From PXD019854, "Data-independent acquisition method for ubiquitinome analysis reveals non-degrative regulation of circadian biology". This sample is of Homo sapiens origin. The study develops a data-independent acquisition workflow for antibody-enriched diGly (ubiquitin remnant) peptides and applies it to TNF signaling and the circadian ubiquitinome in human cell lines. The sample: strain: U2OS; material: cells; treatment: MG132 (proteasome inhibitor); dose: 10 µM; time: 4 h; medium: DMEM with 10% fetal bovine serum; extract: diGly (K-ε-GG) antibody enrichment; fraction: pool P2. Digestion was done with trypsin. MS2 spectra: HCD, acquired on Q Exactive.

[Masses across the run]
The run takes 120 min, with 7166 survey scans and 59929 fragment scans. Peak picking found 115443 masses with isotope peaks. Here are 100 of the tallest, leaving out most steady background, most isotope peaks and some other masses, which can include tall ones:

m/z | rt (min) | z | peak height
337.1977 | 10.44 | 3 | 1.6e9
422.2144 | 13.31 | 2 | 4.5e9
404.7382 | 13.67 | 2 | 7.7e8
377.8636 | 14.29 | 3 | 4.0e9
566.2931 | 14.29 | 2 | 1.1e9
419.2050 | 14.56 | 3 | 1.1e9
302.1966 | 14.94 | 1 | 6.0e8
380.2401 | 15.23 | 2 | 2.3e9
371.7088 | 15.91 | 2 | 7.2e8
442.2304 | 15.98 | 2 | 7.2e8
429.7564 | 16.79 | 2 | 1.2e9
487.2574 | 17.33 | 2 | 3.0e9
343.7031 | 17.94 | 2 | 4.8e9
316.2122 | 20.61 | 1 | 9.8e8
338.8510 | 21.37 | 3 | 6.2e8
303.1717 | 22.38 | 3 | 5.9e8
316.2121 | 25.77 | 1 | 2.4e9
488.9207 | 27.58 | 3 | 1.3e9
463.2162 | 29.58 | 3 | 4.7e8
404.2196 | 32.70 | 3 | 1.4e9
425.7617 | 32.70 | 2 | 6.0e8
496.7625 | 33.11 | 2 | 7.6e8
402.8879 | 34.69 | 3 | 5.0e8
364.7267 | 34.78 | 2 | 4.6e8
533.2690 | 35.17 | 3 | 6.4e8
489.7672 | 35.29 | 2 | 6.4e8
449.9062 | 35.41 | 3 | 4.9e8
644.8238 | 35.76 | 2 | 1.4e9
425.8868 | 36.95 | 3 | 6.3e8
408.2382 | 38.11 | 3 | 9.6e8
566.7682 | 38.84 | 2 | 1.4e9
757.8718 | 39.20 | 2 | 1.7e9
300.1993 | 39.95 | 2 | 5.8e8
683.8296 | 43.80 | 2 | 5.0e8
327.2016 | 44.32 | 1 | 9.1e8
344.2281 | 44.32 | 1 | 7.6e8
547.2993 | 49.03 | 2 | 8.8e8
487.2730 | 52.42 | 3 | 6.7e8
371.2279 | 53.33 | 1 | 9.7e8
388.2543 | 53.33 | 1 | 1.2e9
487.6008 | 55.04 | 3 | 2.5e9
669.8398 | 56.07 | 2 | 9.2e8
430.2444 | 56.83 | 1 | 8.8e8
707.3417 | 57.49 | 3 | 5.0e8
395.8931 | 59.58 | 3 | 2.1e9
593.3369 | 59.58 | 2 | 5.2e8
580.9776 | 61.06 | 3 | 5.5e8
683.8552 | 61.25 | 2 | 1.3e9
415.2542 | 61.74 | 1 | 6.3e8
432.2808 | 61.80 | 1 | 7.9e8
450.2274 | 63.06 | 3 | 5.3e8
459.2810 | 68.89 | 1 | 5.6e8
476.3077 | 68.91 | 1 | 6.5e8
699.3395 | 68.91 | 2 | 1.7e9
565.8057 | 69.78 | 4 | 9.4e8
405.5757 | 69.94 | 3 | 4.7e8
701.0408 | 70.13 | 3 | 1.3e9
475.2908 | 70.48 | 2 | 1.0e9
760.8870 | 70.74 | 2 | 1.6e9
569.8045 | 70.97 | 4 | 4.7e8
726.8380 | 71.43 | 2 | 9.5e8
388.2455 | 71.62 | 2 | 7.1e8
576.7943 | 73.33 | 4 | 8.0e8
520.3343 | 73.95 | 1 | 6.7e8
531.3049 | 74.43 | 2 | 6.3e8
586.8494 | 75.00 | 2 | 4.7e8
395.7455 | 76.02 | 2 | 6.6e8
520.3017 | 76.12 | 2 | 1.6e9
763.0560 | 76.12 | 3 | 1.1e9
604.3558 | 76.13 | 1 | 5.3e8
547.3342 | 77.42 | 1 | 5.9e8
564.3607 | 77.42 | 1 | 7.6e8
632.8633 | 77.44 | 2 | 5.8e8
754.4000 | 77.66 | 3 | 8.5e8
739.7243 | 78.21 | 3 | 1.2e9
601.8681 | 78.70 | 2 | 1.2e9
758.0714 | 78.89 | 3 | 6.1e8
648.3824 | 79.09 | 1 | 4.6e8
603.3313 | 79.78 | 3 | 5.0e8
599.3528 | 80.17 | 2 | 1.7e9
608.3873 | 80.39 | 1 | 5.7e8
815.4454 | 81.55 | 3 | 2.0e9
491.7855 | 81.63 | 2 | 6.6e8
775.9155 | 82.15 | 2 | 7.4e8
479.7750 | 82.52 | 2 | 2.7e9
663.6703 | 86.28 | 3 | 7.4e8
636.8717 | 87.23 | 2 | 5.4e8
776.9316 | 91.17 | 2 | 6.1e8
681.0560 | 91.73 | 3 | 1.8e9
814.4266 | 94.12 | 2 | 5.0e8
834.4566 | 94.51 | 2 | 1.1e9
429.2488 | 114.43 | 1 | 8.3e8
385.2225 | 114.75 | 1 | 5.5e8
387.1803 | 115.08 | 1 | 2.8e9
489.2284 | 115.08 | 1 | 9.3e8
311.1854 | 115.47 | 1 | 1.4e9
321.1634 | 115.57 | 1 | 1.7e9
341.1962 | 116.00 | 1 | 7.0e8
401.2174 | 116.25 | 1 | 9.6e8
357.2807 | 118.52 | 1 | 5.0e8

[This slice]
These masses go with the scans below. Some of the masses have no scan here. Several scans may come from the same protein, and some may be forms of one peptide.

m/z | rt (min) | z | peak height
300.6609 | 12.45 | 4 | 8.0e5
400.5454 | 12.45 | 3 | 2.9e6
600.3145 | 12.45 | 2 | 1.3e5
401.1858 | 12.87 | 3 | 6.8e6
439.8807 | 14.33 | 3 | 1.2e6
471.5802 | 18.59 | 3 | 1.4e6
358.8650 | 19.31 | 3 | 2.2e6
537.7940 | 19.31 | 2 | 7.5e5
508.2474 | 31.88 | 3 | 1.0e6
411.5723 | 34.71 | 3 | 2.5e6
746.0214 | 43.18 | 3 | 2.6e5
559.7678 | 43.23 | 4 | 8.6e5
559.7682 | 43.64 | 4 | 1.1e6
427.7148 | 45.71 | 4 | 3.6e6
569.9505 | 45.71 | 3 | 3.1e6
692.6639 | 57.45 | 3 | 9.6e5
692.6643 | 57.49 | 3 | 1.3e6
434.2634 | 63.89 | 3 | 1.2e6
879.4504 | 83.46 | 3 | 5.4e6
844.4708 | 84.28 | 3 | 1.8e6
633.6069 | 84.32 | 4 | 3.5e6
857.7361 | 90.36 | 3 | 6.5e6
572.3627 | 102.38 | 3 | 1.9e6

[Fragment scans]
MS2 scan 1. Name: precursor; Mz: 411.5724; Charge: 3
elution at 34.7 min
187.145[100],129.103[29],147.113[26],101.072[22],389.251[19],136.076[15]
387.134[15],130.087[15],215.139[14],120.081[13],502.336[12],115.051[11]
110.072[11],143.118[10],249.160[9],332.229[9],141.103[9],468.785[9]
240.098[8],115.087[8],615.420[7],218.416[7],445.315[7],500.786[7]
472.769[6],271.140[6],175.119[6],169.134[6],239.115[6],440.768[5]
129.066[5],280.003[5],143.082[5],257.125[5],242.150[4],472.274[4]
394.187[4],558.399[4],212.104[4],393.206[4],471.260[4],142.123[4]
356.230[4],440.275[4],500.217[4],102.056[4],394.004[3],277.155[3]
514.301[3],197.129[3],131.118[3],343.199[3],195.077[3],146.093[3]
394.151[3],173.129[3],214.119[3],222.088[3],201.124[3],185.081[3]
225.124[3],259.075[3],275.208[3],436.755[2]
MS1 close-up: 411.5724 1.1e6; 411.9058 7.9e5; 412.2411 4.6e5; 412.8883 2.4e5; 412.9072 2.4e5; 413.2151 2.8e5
Marked peaks: 101.07 is imm. Q, 129.10 is y1-H2O, 130.09 is y1-NH3, 147.11 is y1, 187.15 is a2, 197.13 is b2-H2O, 215.14 is b2, 343.20 is b3, 389.25 is y2, 471.26 is b4, 502.34 is y3, 615.42 is y4
Plausible peptides: {"TLQQM[+15.9949]LLK[+114.0429]K": 0.99}
Protein: Inositol 1,4,5-trisphosphate-gated calcium channel ITPR3 (ITPR3, Q14573)

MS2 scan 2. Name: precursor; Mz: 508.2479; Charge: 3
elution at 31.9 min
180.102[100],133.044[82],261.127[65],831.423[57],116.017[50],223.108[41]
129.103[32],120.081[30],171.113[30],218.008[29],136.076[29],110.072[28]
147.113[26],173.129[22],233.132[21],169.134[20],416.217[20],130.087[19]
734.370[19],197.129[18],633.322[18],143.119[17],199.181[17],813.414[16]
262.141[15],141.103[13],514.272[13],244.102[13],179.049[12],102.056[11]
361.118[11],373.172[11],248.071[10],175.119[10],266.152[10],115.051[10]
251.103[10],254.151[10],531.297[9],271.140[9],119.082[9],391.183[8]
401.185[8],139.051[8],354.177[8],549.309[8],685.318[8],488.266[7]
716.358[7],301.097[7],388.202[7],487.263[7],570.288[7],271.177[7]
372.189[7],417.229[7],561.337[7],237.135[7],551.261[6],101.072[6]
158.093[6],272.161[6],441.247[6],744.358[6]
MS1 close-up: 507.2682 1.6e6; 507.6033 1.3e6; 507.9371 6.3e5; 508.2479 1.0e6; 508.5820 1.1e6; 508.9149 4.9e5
Marked peaks: 102.06 is imm. E, 129.10 is y1-H2O, 130.09 is y1-NH3, 133.04 is imm. C(cam), 147.11 is y1, 197.13 is b2-CH4SO, 233.13 is a2, 254.15 is int LGT-H2O, 261.13 is b2, 262.14 is y2, 272.16 is int LGT, 373.17 is y3-H2O, 391.18 is y3, 416.22 is y6++, 441.25 is int PTK[+114.0429], 514.27 is b5-H2O, 570.29 is int PTK[+114.0429]E, 633.32 is y4, 685.32 is int PTK[+114.0429]ED, 716.36 is y5-H2O, 734.37 is y5, 813.41 is y6-H2O, 831.42 is y6
Plausible peptides: {"LM[+15.9949]LGTC[+57.0215]PTK[+114.0429]EDK": 0.99}
Protein: Inositol 1,4,5-trisphosphate-gated calcium channel ITPR3 (ITPR3, Q14573)

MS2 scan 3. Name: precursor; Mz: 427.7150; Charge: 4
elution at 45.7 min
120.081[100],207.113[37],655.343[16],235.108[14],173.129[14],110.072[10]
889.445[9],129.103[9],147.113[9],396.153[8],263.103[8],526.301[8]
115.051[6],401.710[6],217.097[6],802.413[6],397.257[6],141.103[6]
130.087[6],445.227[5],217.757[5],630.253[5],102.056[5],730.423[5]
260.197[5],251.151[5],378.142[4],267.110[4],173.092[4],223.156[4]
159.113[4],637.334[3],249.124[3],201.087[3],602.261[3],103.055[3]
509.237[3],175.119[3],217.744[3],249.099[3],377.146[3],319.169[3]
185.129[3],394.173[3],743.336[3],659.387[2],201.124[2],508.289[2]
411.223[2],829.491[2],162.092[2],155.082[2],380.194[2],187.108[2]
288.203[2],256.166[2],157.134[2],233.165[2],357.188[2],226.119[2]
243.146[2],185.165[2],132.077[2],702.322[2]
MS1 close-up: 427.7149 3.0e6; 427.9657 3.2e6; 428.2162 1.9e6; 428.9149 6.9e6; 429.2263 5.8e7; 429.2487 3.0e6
Marked peaks: 102.06 is imm. E, 110.07 is imm. H, 120.08 is imm. F, 129.10 is y1-H2O, 130.09 is y1-NH3, 147.11 is y1, 159.11 is int VS-CO, 173.13 is int TV-CO, 187.11 is int VS, 201.12 is int TV, 223.16 is int HI-CO, 235.11 is a2, 249.10 is int EH-H2O, 251.15 is int HI, 260.20 is y2, 263.10 is b2, 267.11 is int EH, 319.17 is y5-H2O++, 357.19 is int NK[+114.0429], 377.15 is b3, 378.14 is int EEH-H2O, 380.19 is int EHI, 396.15 is int EEH, 397.26 is y3, 401.71 is y6++, 445.23 is y7++, 508.29 is y4-H2O, 509.24 is int EEHI, 526.30 is y4, 602.26 is b4-NH3, 637.33 is y5-H2O, 655.34 is y5, 702.32 is b5-H2O, 802.41 is y6, 889.45 is y7
Plausible peptides: {"FDNK[+114.0429]TVSFEEHIK": 0.99}
Protein: Inositol 1,4,5-trisphosphate-gated calcium channel ITPR3 (ITPR3, Q14573) (or a close relative)

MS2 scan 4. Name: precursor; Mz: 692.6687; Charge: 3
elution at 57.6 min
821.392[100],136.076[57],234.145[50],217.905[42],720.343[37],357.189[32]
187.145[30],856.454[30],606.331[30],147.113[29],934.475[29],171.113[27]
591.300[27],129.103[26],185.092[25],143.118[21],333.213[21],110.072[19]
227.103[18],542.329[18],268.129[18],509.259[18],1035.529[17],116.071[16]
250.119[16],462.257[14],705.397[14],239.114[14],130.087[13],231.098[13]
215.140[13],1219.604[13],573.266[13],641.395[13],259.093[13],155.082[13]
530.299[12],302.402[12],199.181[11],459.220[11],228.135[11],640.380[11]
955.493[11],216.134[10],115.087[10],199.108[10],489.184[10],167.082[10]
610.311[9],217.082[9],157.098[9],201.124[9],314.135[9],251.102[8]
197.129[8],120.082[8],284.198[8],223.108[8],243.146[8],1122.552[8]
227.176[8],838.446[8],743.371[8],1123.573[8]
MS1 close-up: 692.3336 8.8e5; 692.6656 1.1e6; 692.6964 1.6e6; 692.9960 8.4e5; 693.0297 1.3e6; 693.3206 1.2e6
Marked peaks: 129.10 is y1-H2O, 130.09 is y1-NH3, 136.08 is imm. Y, 147.11 is y1, 357.19 is b2, 542.33 is y5-CH4SO, 573.27 is b4, 591.30 is y10++, 606.33 is y5, 641.40 is y6-CH4SO, 705.40 is y6, 955.49 is y8
Plausible peptides: {"NK[+114.0429]TDYTGPESYVAQM[+15.9949]IK with an M+1 precursor": 0.85}
Protein: Inositol 1,4,5-trisphosphate-gated calcium channel ITPR3 (ITPR3, Q14573)

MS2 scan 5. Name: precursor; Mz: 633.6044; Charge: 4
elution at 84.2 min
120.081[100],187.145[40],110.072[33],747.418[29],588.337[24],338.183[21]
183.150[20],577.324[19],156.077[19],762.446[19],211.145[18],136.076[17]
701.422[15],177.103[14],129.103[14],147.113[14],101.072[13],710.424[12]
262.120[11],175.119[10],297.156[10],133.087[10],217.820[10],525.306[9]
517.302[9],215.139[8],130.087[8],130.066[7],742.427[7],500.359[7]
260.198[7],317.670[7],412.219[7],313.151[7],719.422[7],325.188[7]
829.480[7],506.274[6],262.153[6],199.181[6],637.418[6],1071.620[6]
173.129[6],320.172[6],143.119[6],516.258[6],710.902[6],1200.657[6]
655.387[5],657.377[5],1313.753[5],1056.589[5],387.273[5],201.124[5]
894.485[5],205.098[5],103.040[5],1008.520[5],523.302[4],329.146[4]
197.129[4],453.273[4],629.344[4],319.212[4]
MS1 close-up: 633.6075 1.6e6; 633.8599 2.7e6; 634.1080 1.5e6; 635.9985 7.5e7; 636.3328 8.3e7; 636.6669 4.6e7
Marked peaks: 101.07 is imm. Q, 110.07 is imm. H, 120.08 is imm. F, 129.10 is y1-H2O, 130.09 is y1-NH3, 147.11 is y1, 173.13 is a2, 183.15 is int PL-CO, 201.12 is b2, 211.15 is int PL, 260.20 is y2, 262.12 is int FN, 297.16 is int PAQ, 317.67 is b6++, 320.17 is b3-H2O, 325.19 is int NPL, 329.15 is int AEQ, 338.18 is b3, 453.27 is int PLLE, 506.27 is b5, 517.30 is y4, 588.34 is y5, 629.34 is precursor-NH3++++, 657.38 is y10++, 701.42 is y6, 719.42 is a7, 747.42 is b7, 762.45 is y12++, 829.48 is y7, 894.49 is b8, 1071.62 is y8, 1200.66 is y9, 1313.75 is y10
Plausible peptides: {"SLHPAQIFNPLLEK[+114.0429]QLAEQIK": 0.99}
Protein: Protein sel-1 homolog 3 (SEL1L3, Q68CR1)

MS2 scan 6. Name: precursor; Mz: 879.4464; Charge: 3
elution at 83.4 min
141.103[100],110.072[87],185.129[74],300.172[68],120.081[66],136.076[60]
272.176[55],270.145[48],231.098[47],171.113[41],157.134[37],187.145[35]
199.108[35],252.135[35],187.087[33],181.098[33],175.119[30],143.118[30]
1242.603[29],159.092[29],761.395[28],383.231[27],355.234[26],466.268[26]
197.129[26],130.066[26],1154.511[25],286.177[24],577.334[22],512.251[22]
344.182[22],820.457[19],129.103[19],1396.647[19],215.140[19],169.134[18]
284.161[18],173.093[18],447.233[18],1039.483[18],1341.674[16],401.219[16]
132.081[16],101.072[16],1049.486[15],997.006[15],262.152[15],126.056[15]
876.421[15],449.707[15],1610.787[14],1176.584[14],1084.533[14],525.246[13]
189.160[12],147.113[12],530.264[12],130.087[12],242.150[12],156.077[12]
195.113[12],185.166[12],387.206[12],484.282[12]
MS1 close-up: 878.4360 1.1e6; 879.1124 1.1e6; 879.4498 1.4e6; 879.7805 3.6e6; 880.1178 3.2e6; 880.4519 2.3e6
Marked peaks: 136.08 is imm. Y, 159.09 is imm. W, 175.12 is y1, 252.14 is int PTA-H2O, 262.15 is y2, 270.15 is int PTA, 272.18 is a2, 286.18 is int TAI, 300.17 is b2, 344.18 is int TEI, 383.23 is int IPTA, 401.22 is b3, 447.23 is y4, 512.25 is b4-H2O, 530.26 is b4, 761.40 is y7, 876.42 is y8, 997.01 is y17++, 1039.48 is y9, 1154.51 is y10, 1396.65 is y11, 1610.79 is y13
Plausible peptides: {"LWTEIPTAITIK[+114.0429]DYDSNLNASR with an M+1 precursor": 0.90}
Protein: Inositol 1,4,5-trisphosphate-gated calcium channel ITPR3 (ITPR3, Q14573)

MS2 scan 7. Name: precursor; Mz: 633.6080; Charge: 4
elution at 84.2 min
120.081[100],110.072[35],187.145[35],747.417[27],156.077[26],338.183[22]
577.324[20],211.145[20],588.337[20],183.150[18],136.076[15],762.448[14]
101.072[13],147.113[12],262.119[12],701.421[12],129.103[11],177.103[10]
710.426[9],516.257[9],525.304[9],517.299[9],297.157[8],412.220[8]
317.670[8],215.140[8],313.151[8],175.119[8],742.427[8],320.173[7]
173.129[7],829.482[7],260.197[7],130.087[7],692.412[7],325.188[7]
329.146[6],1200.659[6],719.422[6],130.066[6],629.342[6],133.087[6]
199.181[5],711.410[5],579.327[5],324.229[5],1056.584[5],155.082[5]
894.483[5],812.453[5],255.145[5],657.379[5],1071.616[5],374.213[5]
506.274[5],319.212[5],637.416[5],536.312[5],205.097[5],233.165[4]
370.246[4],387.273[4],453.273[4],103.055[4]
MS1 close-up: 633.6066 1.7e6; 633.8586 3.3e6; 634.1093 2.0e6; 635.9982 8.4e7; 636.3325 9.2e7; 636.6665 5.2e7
Same precursor as scan 5 and at about the same time. Recurring here: scan 5's y4, y5, y6, y7, y8, y9, y10++ and y12++.
Marked peaks: 101.07 is imm. Q, 110.07 is imm. H, 120.08 is imm. F, 129.10 is y1-H2O, 130.09 is y1-NH3, 147.11 is y1, 173.13 is a2, 183.15 is int PL-CO, 211.15 is int PL, 260.20 is y2, 262.12 is int FN, 297.16 is int PAQ, 317.67 is b6++, 320.17 is b3-H2O, 324.23 is int PLL, 325.19 is int NPL, 329.15 is int AEQ, 338.18 is b3, 370.25 is y3-H2O, 374.21 is b7++, 453.27 is int PLLE, 506.27 is b5, 517.30 is y4, 536.31 is y8++, 588.34 is y5, 657.38 is y10++, 701.42 is y6, 719.42 is a7, 747.42 is b7, 762.45 is y12++, 812.45 is y7-NH3, 829.48 is y7, 894.48 is b8, 1071.62 is y8, 1200.66 is y9
Plausible peptides: {"SLHPAQIFNPLLEK[+114.0429]QLAEQIK": 0.99}
Protein: Protein sel-1 homolog 3 (SEL1L3, Q68CR1)

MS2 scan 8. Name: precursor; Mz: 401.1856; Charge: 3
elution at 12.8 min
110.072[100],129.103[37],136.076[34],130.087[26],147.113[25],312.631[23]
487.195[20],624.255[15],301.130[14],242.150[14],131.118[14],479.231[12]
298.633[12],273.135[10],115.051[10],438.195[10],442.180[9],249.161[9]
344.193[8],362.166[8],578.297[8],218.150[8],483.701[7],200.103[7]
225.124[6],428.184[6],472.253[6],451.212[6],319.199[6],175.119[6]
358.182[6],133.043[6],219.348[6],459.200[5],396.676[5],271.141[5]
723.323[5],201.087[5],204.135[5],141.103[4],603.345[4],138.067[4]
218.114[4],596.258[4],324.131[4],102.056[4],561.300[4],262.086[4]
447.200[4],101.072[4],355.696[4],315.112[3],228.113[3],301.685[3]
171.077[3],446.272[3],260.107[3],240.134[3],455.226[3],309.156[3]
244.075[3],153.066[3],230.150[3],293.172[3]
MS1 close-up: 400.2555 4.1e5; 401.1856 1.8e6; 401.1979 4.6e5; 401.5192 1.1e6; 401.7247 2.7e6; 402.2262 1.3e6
Marked peaks: 102.06 is imm. E, 110.07 is imm. H, 129.10 is y1-H2O, 130.09 is y1-NH3, 133.04 is imm. C(cam), 136.08 is imm. Y, 147.11 is y1, 218.15 is y2, 244.08 is int C[+57.0215]T-H2O, 260.11 is int VC[+57.0215], 262.09 is int C[+57.0215]T, 273.14 is a2, 301.13 is b2, 312.63 is b5++, 319.20 is y3, 324.13 is int GEH, 358.18 is y6++, 362.17 is b6++, 442.18 is b7++, 451.21 is y8++, 459.20 is a4, 479.23 is y4, 483.70 is b8-H2O++, 487.20 is b4, 578.30 is y5, 596.26 is a5, 624.26 is b5, 723.32 is b6
Plausible peptides: {"HYGEHVC[+57.0215]TAK": 0.99}
Protein: Myb-binding protein 1A (MYBBP1A, Q9BQG0)

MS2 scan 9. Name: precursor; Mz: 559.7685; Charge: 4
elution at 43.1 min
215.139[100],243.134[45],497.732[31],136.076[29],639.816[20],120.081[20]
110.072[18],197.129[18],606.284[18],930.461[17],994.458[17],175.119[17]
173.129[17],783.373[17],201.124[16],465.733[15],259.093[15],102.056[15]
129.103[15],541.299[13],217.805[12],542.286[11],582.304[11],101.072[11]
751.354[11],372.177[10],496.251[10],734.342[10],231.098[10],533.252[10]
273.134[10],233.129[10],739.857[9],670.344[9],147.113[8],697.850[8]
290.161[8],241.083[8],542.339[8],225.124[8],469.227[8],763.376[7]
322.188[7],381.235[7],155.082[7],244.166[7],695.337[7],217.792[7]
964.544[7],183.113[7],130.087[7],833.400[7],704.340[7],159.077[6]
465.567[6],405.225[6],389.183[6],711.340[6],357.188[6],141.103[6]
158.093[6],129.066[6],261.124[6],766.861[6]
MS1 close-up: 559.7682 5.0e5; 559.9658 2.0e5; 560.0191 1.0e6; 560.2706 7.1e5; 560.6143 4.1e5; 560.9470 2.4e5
Marked peaks: 101.07 is imm. Q, 102.06 is imm. E, 110.07 is imm. H, 120.08 is imm. F, 136.08 is imm. Y, 158.09 is y1-NH3, 173.13 is int LS-CO, 175.12 is y1, 183.11 is int LS-H2O, 201.12 is int LS, 215.14 is a2, 225.12 is b2-H2O, 231.10 is int EE-CO, 233.13 is int PY-CO, 241.08 is int EE-H2O, 243.13 is b2, 259.09 is int EE, 261.12 is int PY, 322.19 is y2, 357.19 is int K[+114.0429]N, 372.18 is b3, 389.18 is int PYQ, 405.23 is y3-CH4SO, 465.73 is y7-CH4SO++, 469.23 is y3, 497.73 is y7++, 533.25 is y8++, 542.29 is y4-CH4SO, 606.28 is y4, 670.34 is y5-CH4SO, 711.34 is y10++, 734.34 is y5, 766.86 is y11-NH3++, 930.46 is y7-CH4SO, 994.46 is y7
Plausible peptides: {"LEELSDQK[+114.0429]NAPYQHM[+15.9949]FR": 0.99}
Protein: Inositol 1,4,5-trisphosphate-gated calcium channel ITPR3 (ITPR3, Q14573)

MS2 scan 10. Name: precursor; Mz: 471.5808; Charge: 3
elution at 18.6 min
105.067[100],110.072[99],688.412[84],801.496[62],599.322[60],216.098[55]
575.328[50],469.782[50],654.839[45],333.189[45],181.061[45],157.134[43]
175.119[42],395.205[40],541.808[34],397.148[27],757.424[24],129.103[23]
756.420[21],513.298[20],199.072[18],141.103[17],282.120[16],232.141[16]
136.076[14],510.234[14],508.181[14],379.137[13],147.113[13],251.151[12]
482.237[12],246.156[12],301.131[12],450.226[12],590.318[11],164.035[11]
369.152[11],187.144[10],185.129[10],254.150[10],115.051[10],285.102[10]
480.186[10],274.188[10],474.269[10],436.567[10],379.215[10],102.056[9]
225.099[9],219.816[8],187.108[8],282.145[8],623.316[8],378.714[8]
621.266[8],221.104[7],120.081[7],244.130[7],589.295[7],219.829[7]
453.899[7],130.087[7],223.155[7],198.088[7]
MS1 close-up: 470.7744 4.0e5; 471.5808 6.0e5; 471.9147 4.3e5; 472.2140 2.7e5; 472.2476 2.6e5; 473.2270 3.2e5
Marked peaks: 110.07 is imm. H, 175.12 is y1, 198.09 is b2-H2O, 199.07 is b2-NH3, 216.10 is b2, 223.16 is int HL-CO, 225.10 is int SH, 246.16 is y2, 251.15 is int HL, 282.12 is int GSH, 333.19 is y3, 395.21 is int GSHL, 397.15 is int DGSH, 469.78 is y7++, 513.30 is y8++, 541.81 is y9++, 575.33 is y4, 590.32 is y10-H2O++, 599.32 is y10++, 654.84 is y11-NH3++, 688.41 is y5, 801.50 is y6
Plausible peptides: {"SQDGSHLLK[+114.0429]SAR": 0.99}
Protein: Branched-chain alpha-ketoacid dehydrogenase kinase (BCKDK, O14874)

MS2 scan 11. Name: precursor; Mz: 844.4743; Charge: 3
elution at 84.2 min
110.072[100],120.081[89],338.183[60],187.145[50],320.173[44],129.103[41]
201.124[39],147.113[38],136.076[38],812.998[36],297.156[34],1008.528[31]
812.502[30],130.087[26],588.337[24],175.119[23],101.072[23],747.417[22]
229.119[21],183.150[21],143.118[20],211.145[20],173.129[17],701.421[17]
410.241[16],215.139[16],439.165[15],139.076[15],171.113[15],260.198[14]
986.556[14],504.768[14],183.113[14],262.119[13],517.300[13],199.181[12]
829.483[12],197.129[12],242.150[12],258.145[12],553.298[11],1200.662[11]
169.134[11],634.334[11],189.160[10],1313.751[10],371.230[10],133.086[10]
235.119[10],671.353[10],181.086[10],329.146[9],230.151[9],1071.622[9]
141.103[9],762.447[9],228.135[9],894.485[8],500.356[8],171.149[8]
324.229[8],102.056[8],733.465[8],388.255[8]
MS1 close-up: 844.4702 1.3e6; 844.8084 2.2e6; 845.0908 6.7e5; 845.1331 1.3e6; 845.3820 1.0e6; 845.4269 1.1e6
Same neutral mass as scan 7, in a different charge state and at about the same time. Recurring here: that scan's y2, y4, y5, y6, y7, y8, y9 and y12++.
Marked peaks: 101.07 is imm. Q, 102.06 is imm. E, 110.07 is imm. H, 120.08 is imm. F, 129.10 is y1-H2O, 130.09 is y1-NH3, 147.11 is y1, 173.13 is a2, 183.11 is b2-H2O, 183.15 is int PL-CO, 201.12 is b2, 211.15 is int PL, 235.12 is int HP, 242.15 is int QI, 260.20 is y2, 262.12 is int FN, 297.16 is int PAQ, 320.17 is b3-H2O, 324.23 is int PLL, 329.15 is int AEQ, 338.18 is b3, 371.23 is y3-NH3, 388.26 is y3, 410.24 is int PAQI, 504.77 is b9++, 517.30 is y4, 553.30 is b10++, 588.34 is y5, 634.33 is b6, 671.35 is int PAQIFN, 701.42 is y6, 747.42 is b7, 762.45 is y12++, 829.48 is y7, 894.49 is b8, 1008.53 is b9, 1071.62 is y8, 1200.66 is y9, 1313.75 is y10
Plausible peptides: {"SLHPAQIFNPLLEK[+114.0429]QLAEQIK": 0.99}
Protein: Protein sel-1 homolog 3 (SEL1L3, Q68CR1)

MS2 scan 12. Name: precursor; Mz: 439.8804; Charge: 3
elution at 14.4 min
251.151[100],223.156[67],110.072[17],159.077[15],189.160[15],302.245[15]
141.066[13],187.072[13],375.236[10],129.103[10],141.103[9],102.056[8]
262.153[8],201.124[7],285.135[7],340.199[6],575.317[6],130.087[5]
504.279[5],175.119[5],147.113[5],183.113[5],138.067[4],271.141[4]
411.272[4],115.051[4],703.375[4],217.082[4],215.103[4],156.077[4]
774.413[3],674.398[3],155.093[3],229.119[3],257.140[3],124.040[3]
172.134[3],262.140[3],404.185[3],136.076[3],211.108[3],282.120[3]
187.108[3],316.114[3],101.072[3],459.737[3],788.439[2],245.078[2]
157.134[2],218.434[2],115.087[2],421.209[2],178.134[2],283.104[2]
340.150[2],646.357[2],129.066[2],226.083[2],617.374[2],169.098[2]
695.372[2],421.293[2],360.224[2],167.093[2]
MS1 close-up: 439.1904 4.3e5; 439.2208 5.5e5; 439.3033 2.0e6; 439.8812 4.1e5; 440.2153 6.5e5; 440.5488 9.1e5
Marked peaks: 102.06 is imm. E, 129.10 is y1-H2O, 130.09 is y1-NH3, 147.11 is y1, 159.08 is a2, 187.07 is b2, 262.14 is y2, 316.11 is b3, 504.28 is y3, 575.32 is y4, 646.36 is y5, 703.38 is y6, 774.41 is y7
Plausible peptides: {"GEEVEAGAAK[+114.0429]DK": 0.90}
Protein: Inositol 1,4,5-trisphosphate-gated calcium channel ITPR3 (ITPR3, Q14573)

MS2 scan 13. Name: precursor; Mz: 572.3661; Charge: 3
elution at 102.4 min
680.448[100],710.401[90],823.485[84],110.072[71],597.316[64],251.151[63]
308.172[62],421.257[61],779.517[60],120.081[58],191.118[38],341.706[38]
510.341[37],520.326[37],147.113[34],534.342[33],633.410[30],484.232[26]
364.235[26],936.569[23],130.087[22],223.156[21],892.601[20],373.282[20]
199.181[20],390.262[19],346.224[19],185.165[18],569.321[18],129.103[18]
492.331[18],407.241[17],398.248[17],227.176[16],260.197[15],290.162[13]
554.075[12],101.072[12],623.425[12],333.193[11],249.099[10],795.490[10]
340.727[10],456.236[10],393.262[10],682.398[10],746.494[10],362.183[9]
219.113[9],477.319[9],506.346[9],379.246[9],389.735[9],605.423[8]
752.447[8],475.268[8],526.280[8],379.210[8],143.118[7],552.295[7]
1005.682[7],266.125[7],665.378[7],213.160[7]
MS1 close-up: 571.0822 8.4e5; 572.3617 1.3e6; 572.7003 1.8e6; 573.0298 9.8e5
Marked peaks: 101.07 is imm. Q, 110.07 is imm. H, 120.08 is imm. F, 129.10 is y1-H2O, 130.09 is y1-NH3, 147.11 is y1, 185.17 is int LV-CO, 191.12 is a2, 199.18 is int LL-CO, 213.16 is int LV, 219.11 is b2, 223.16 is int HL-CO, 227.18 is int LL, 251.15 is int HL, 260.20 is y2, 266.13 is int QH, 308.17 is int GIH, 340.73 is y6++, 364.24 is int HLL, 373.28 is y3, 379.21 is int QHL, 390.26 is y7++, 407.24 is int VGIH, 421.26 is int GIHL, 456.24 is a4, 477.32 is int HLLL, 484.23 is b4, 492.33 is y4-H2O, 510.34 is y4, 526.28 is int FQHL, 569.32 is a5, 597.32 is b5, 623.43 is y5, 680.45 is y6, 710.40 is b6, 779.52 is y7, 795.49 is a7, 823.49 is b7, 892.60 is y8, 936.57 is b8, 1005.68 is y9
Plausible peptides: {"AFQHLLLLVGIHLLK": 0.99}
Protein: Myb-binding protein 1A (MYBBP1A, Q9BQG0)

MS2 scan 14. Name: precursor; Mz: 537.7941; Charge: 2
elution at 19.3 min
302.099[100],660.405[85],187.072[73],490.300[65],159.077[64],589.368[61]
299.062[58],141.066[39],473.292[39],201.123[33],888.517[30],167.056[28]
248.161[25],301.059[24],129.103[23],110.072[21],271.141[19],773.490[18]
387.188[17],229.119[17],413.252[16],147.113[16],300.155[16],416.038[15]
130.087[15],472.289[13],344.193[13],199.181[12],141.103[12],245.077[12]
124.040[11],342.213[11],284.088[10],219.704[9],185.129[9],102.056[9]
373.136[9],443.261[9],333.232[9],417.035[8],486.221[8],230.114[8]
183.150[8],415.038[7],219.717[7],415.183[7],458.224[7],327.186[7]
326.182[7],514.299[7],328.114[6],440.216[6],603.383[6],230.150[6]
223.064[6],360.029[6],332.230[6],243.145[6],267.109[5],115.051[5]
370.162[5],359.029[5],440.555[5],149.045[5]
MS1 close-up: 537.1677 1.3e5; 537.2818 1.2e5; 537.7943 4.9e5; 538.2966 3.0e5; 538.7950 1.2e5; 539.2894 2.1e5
Marked peaks: 102.06 is imm. E, 129.10 is y1-H2O, 130.09 is y1-NH3, 147.11 is y1, 159.08 is a2, 185.13 is int LA, 187.07 is b2, 201.12 is int DL-CO, 229.12 is int DL, 230.15 is y2-H2O, 245.08 is int ED, 248.16 is y2, 284.09 is b3-H2O, 300.16 is int DLA, 302.10 is b3, 326.18 is int K[+114.0429]T-H2O, 342.21 is int VK[+114.0429], 344.19 is int K[+114.0429]T, 387.19 is a4, 413.25 is int AVK[+114.0429], 415.18 is b4, 443.26 is int VK[+114.0429]T, 458.22 is a5, 472.29 is y3-H2O, 486.22 is b5, 490.30 is y3, 514.30 is int AVK[+114.0429]T, 589.37 is y4, 660.41 is y5, 773.49 is y6, 888.52 is y7
Plausible peptides: {"GEDLAVK[+114.0429]TK": 0.99}
Protein: Protein sel-1 homolog 3 (SEL1L3, Q68CR1)

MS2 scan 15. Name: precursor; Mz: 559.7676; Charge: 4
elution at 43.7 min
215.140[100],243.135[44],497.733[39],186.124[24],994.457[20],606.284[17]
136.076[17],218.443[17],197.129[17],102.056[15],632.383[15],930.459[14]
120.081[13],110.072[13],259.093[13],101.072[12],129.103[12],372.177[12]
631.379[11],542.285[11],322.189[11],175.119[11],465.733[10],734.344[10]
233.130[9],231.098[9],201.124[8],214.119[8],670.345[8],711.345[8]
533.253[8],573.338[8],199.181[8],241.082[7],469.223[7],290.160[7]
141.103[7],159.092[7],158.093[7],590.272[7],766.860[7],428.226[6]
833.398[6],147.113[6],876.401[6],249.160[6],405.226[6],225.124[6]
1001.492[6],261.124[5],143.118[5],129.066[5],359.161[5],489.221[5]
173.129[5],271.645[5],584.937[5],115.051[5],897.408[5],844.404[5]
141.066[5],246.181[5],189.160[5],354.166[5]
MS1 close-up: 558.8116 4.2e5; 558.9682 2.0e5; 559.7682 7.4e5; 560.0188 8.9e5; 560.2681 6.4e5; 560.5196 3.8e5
The same precursor as scan 9. Shared peaks include scan 9's y2, y3, y4, y5, y7, y7++, y8++ and y10++.
Marked peaks: 101.07 is imm. Q, 102.06 is imm. E, 110.07 is imm. H, 120.08 is imm. F, 136.08 is imm. Y, 158.09 is y1-NH3, 173.13 is int LS-CO, 175.12 is y1, 201.12 is int LS, 215.14 is a2, 225.12 is b2-H2O, 231.10 is int EE-CO, 233.13 is int PY-CO, 241.08 is int EE-H2O, 243.14 is b2, 259.09 is int EE, 261.12 is int PY, 322.19 is y2, 354.17 is b3-H2O, 359.16 is y5-NH3++, 372.18 is b3, 405.23 is y3-CH4SO, 428.23 is int K[+114.0429]NA, 465.73 is y7-CH4SO++, 469.22 is y3, 489.22 is y7-NH3++, 497.73 is y7++, 533.25 is y8++, 542.29 is y4-CH4SO, 590.27 is y9++, 606.28 is y4, 670.35 is y5-CH4SO, 711.35 is y10++, 734.34 is y5, 766.86 is y11-NH3++, 844.40 is y13-CH4SO++, 876.40 is y13++, 897.41 is y6, 930.46 is y7-CH4SO, 994.46 is y7, 1001.49 is y8-CH4SO
Plausible peptides: {"LEELSDQK[+114.0429]NAPYQHM[+15.9949]FR": 0.99}
Protein: Inositol 1,4,5-trisphosphate-gated calcium channel ITPR3 (ITPR3, Q14573)

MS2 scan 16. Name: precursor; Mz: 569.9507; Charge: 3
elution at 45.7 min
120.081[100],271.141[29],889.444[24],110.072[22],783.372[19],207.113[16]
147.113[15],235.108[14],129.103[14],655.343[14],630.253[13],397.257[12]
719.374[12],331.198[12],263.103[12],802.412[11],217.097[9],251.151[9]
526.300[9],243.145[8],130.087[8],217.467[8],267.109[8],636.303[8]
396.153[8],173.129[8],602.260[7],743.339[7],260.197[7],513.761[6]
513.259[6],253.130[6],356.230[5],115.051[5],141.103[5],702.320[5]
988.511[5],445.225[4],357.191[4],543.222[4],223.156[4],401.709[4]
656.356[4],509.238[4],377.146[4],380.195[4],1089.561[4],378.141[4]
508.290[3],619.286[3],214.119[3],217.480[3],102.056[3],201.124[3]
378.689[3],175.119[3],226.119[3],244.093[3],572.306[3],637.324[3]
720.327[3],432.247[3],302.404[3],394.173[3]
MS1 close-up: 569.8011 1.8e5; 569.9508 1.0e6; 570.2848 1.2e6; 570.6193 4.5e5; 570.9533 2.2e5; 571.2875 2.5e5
Same neutral mass as scan 3, at another charge and at about the same time. Shared peaks include that scan's y2, y3, y4, y5, y6, y6++, y7 and y7++.
Marked peaks: 102.06 is imm. E, 110.07 is imm. H, 120.08 is imm. F, 129.10 is y1-H2O, 130.09 is y1-NH3, 147.11 is y1, 173.13 is int TV-CO, 201.12 is int TV, 223.16 is int HI-CO, 235.11 is a2, 251.15 is int HI, 260.20 is y2, 263.10 is b2, 267.11 is int EH, 357.19 is int NK[+114.0429], 377.15 is b3, 378.14 is int EEH-H2O, 380.20 is int EHI, 396.15 is int EEH, 397.26 is y3, 401.71 is y6++, 445.23 is y7++, 508.29 is y4-H2O, 509.24 is int EEHI, 526.30 is y4, 543.22 is int FEEH, 602.26 is b4-NH3, 619.29 is b4, 655.34 is y5, 702.32 is b5-H2O, 720.33 is b5, 802.41 is y6, 889.44 is y7, 988.51 is y8, 1089.56 is y9
Plausible peptides: {"FDNK[+114.0429]TVSFEEHIK": 0.99}
Protein: Inositol 1,4,5-trisphosphate-gated calcium channel ITPR3 (ITPR3, Q14573) (or a close relative)

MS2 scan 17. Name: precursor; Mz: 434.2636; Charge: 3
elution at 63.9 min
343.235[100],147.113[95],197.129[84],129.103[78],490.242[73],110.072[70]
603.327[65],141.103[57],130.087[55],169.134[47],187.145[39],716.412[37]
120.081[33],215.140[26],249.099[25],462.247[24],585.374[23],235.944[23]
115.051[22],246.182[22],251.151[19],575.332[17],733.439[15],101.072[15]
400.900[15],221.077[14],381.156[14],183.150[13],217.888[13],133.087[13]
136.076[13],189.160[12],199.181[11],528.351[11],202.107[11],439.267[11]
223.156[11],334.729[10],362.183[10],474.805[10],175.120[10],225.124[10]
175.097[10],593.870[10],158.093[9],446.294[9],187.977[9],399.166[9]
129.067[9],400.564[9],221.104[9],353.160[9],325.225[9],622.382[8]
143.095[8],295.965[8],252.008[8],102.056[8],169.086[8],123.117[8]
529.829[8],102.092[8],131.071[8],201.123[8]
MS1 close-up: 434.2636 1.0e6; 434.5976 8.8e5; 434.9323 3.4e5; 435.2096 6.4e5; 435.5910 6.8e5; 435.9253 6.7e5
Marked peaks: 101.07 is imm. Q, 110.07 is imm. H, 129.10 is y1-H2O, 130.09 is y1-NH3, 147.11 is y1, 197.13 is a2, 223.16 is int HL-CO, 225.12 is b2, 246.18 is y2, 251.15 is int HL, 325.23 is y3-H2O, 343.24 is y3, 439.27 is int K[+114.0429]PV, 462.25 is a4, 474.81 is y7++, 490.24 is b4, 575.33 is a5, 585.37 is y4, 603.33 is b5, 716.41 is b6
Plausible peptides: {"[-17.0265]-QLQHLLK[+114.0429]PVK": 0.99}
Protein: Inositol 1,4,5-trisphosphate-gated calcium channel ITPR3 (ITPR3, Q14573)

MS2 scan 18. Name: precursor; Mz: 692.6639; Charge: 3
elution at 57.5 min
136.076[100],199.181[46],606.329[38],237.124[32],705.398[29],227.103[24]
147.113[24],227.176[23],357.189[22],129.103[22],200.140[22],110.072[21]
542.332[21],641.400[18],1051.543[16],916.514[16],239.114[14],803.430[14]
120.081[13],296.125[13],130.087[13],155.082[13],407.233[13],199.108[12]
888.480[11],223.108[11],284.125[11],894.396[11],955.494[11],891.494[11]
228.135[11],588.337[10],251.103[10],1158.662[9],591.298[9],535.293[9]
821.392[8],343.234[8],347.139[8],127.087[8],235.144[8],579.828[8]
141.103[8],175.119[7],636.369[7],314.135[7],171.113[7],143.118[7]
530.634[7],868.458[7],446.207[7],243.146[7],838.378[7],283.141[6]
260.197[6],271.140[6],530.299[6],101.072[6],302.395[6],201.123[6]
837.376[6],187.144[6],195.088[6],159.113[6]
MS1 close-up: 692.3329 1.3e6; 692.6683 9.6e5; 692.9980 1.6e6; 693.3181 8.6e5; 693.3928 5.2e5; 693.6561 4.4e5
Marked peaks: 101.07 is imm. Q, 129.10 is y1-H2O, 130.09 is y1-NH3, 136.08 is imm. Y, 147.11 is y1, 260.20 is y2, 284.13 is int GPE, 296.13 is int PES-H2O, 314.14 is int PES, 343.23 is y3-CH4SO, 347.14 is int AQM[+15.9949], 357.19 is b2, 407.23 is y3, 446.21 is int VAQM[+15.9949], 535.29 is y4, 542.33 is y5-CH4SO, 591.30 is y10++, 606.33 is y5, 641.40 is y6-CH4SO, 705.40 is y6, 837.38 is b6, 838.38 is b6 M+1, 868.46 is y7, 891.49 is y8-CH4SO, 894.40 is b7, 955.49 is y8
Plausible peptides: {"NK[+114.0429]TDYTGPESYVAQM[+15.9949]IK with an M+1 precursor": 0.99}
Protein: Inositol 1,4,5-trisphosphate-gated calcium channel ITPR3 (ITPR3, Q14573)

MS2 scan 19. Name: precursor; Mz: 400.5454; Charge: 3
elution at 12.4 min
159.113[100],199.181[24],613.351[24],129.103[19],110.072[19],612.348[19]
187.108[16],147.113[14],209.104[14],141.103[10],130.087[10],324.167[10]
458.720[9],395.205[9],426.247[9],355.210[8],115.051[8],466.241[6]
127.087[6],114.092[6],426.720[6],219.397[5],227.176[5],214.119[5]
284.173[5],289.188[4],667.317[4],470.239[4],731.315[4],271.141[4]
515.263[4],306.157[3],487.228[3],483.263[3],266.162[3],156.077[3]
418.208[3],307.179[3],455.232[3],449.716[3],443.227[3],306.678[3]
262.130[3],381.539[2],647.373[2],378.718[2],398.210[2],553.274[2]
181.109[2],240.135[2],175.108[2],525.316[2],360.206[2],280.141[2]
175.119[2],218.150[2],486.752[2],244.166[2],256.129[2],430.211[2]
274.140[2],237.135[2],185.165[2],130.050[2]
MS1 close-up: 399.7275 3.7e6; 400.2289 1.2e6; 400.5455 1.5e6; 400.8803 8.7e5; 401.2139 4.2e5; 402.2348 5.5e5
Marked peaks: 110.07 is imm. H, 129.10 is y1-H2O, 130.09 is y1-NH3, 147.11 is y1, 199.18 is a2, 227.18 is b2, 266.16 is y2-H2O, 284.17 is y2, 355.21 is y3, 455.23 is y7-CH4SO++, 470.24 is y4, 487.23 is y7++, 553.27 is y5-CH4SO, 667.32 is y6-CH4SO, 731.32 is y6
Plausible peptides: {"LLK[+114.0429]NM[+15.9949]DAHK": 0.99}
Protein: Inositol 1,4,5-trisphosphate-gated calcium channel ITPR3 (ITPR3, Q14573)

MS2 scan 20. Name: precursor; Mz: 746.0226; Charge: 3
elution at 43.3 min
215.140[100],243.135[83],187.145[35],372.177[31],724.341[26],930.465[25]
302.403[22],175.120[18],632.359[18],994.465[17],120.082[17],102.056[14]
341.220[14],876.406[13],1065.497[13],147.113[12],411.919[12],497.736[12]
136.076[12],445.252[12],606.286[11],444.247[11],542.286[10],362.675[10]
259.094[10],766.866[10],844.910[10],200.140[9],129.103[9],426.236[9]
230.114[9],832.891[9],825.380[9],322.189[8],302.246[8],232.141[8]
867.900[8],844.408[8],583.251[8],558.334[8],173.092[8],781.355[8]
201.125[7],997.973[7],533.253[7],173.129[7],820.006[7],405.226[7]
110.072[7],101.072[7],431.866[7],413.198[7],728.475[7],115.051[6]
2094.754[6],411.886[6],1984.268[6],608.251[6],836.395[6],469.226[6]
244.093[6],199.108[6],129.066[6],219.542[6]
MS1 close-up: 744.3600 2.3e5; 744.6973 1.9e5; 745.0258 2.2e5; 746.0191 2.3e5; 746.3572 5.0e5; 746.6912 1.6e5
Same neutral mass as scan 9, in a different charge state and at about the same time. Recurring here: that scan's b3, y1, y2, y3, y4, y7, y7++ and y8++.
Marked peaks: 101.07 is imm. Q, 102.06 is imm. E, 110.07 is imm. H, 120.08 is imm. F, 136.08 is imm. Y, 173.13 is int LS-CO, 175.12 is y1, 201.13 is int LS, 215.14 is a2, 243.14 is b2, 244.09 is int DQ, 259.09 is int EE, 322.19 is y2, 372.18 is b3, 405.23 is y3-CH4SO, 469.23 is y3, 497.74 is y7++, 533.25 is y8++, 542.29 is y4-CH4SO, 606.29 is y4, 766.87 is y11-NH3++, 832.89 is y12++, 844.41 is y13-CH4SO++, 844.91 is y13-CH4SO++ M+1, 867.90 is y13-NH3++, 876.41 is y13++, 930.47 is y7-CH4SO, 994.47 is y7, 1065.50 is y8
Plausible peptides: {"LEELSDQK[+114.0429]NAPYQHM[+15.9949]FR": 0.99}
Protein: Inositol 1,4,5-trisphosphate-gated calcium channel ITPR3 (ITPR3, Q14573)

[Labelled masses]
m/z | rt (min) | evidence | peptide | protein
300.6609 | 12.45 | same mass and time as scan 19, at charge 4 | LLK[+114.0429]NM[+15.9949]DAHK | ITPR3
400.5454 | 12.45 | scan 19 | LLK[+114.0429]NM[+15.9949]DAHK | ITPR3
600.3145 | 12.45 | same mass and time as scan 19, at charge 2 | LLK[+114.0429]NM[+15.9949]DAHK | ITPR3
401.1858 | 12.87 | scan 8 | HYGEHVC[+57.0215]TAK | MYBBP1A
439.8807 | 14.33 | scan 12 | GEEVEAGAAK[+114.0429]DK | ITPR3
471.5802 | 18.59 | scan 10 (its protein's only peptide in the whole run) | SQDGSHLLK[+114.0429]SAR | BCKDK (rests on one peptide)
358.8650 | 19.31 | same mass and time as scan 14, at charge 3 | GEDLAVK[+114.0429]TK | SEL1L3
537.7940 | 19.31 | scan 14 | GEDLAVK[+114.0429]TK | SEL1L3
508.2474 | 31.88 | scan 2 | LM[+15.9949]LGTC[+57.0215]PTK[+114.0429]EDK | ITPR3
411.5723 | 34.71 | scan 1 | TLQQM[+15.9949]LLK[+114.0429]K | ITPR3
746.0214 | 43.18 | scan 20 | LEELSDQK[+114.0429]NAPYQHM[+15.9949]FR | ITPR3
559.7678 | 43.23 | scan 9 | LEELSDQK[+114.0429]NAPYQHM[+15.9949]FR | ITPR3
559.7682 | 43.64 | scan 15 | LEELSDQK[+114.0429]NAPYQHM[+15.9949]FR | ITPR3
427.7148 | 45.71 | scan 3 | FDNK[+114.0429]TVSFEEHIK | ITPR3 (or a close relative)
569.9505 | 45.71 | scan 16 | FDNK[+114.0429]TVSFEEHIK | ITPR3 (or a close relative)
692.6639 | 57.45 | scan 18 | NK[+114.0429]TDYTGPESYVAQM[+15.9949]IK with an M+1 precursor | ITPR3
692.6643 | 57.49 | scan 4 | NK[+114.0429]TDYTGPESYVAQM[+15.9949]IK with an M+1 precursor | ITPR3
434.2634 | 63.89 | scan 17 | [-17.0265]-QLQHLLK[+114.0429]PVK | ITPR3
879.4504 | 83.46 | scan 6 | LWTEIPTAITIK[+114.0429]DYDSNLNASR with an M+1 precursor | ITPR3
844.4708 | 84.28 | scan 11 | SLHPAQIFNPLLEK[+114.0429]QLAEQIK | SEL1L3
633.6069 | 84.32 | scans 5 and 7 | SLHPAQIFNPLLEK[+114.0429]QLAEQIK | SEL1L3
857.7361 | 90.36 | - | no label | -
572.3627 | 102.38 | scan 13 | AFQHLLLLVGIHLLK | MYBBP1A

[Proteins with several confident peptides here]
- Scans 1, 2, 3, 4, 6, 9, 12, 15, 16, 17, 18, 19 and 20: 9 peptides of Inositol 1,4,5-trisphosphate-gated calcium channel ITPR3 (ITPR3, Q14573). These scans cover residues 415-426, 538-554, 802-823, 1136-1147, 1196-1204, 1668-1676, 2066-2075, 2548-2560 and 2579-2595 of its 2671 residues. 1 of the peptides could also come from a close relative.
- Scans 5, 7, 11 and 14: 2 peptides of Protein sel-1 homolog 3 (SEL1L3, Q68CR1). These scans cover residues 339-347 and 425-445 of its 1132 residues.
- Scans 8 and 13: 2 peptides of Myb-binding protein 1A (MYBBP1A, Q9BQG0). These scans cover residues 332-341 and 594-608 of its 1328 residues.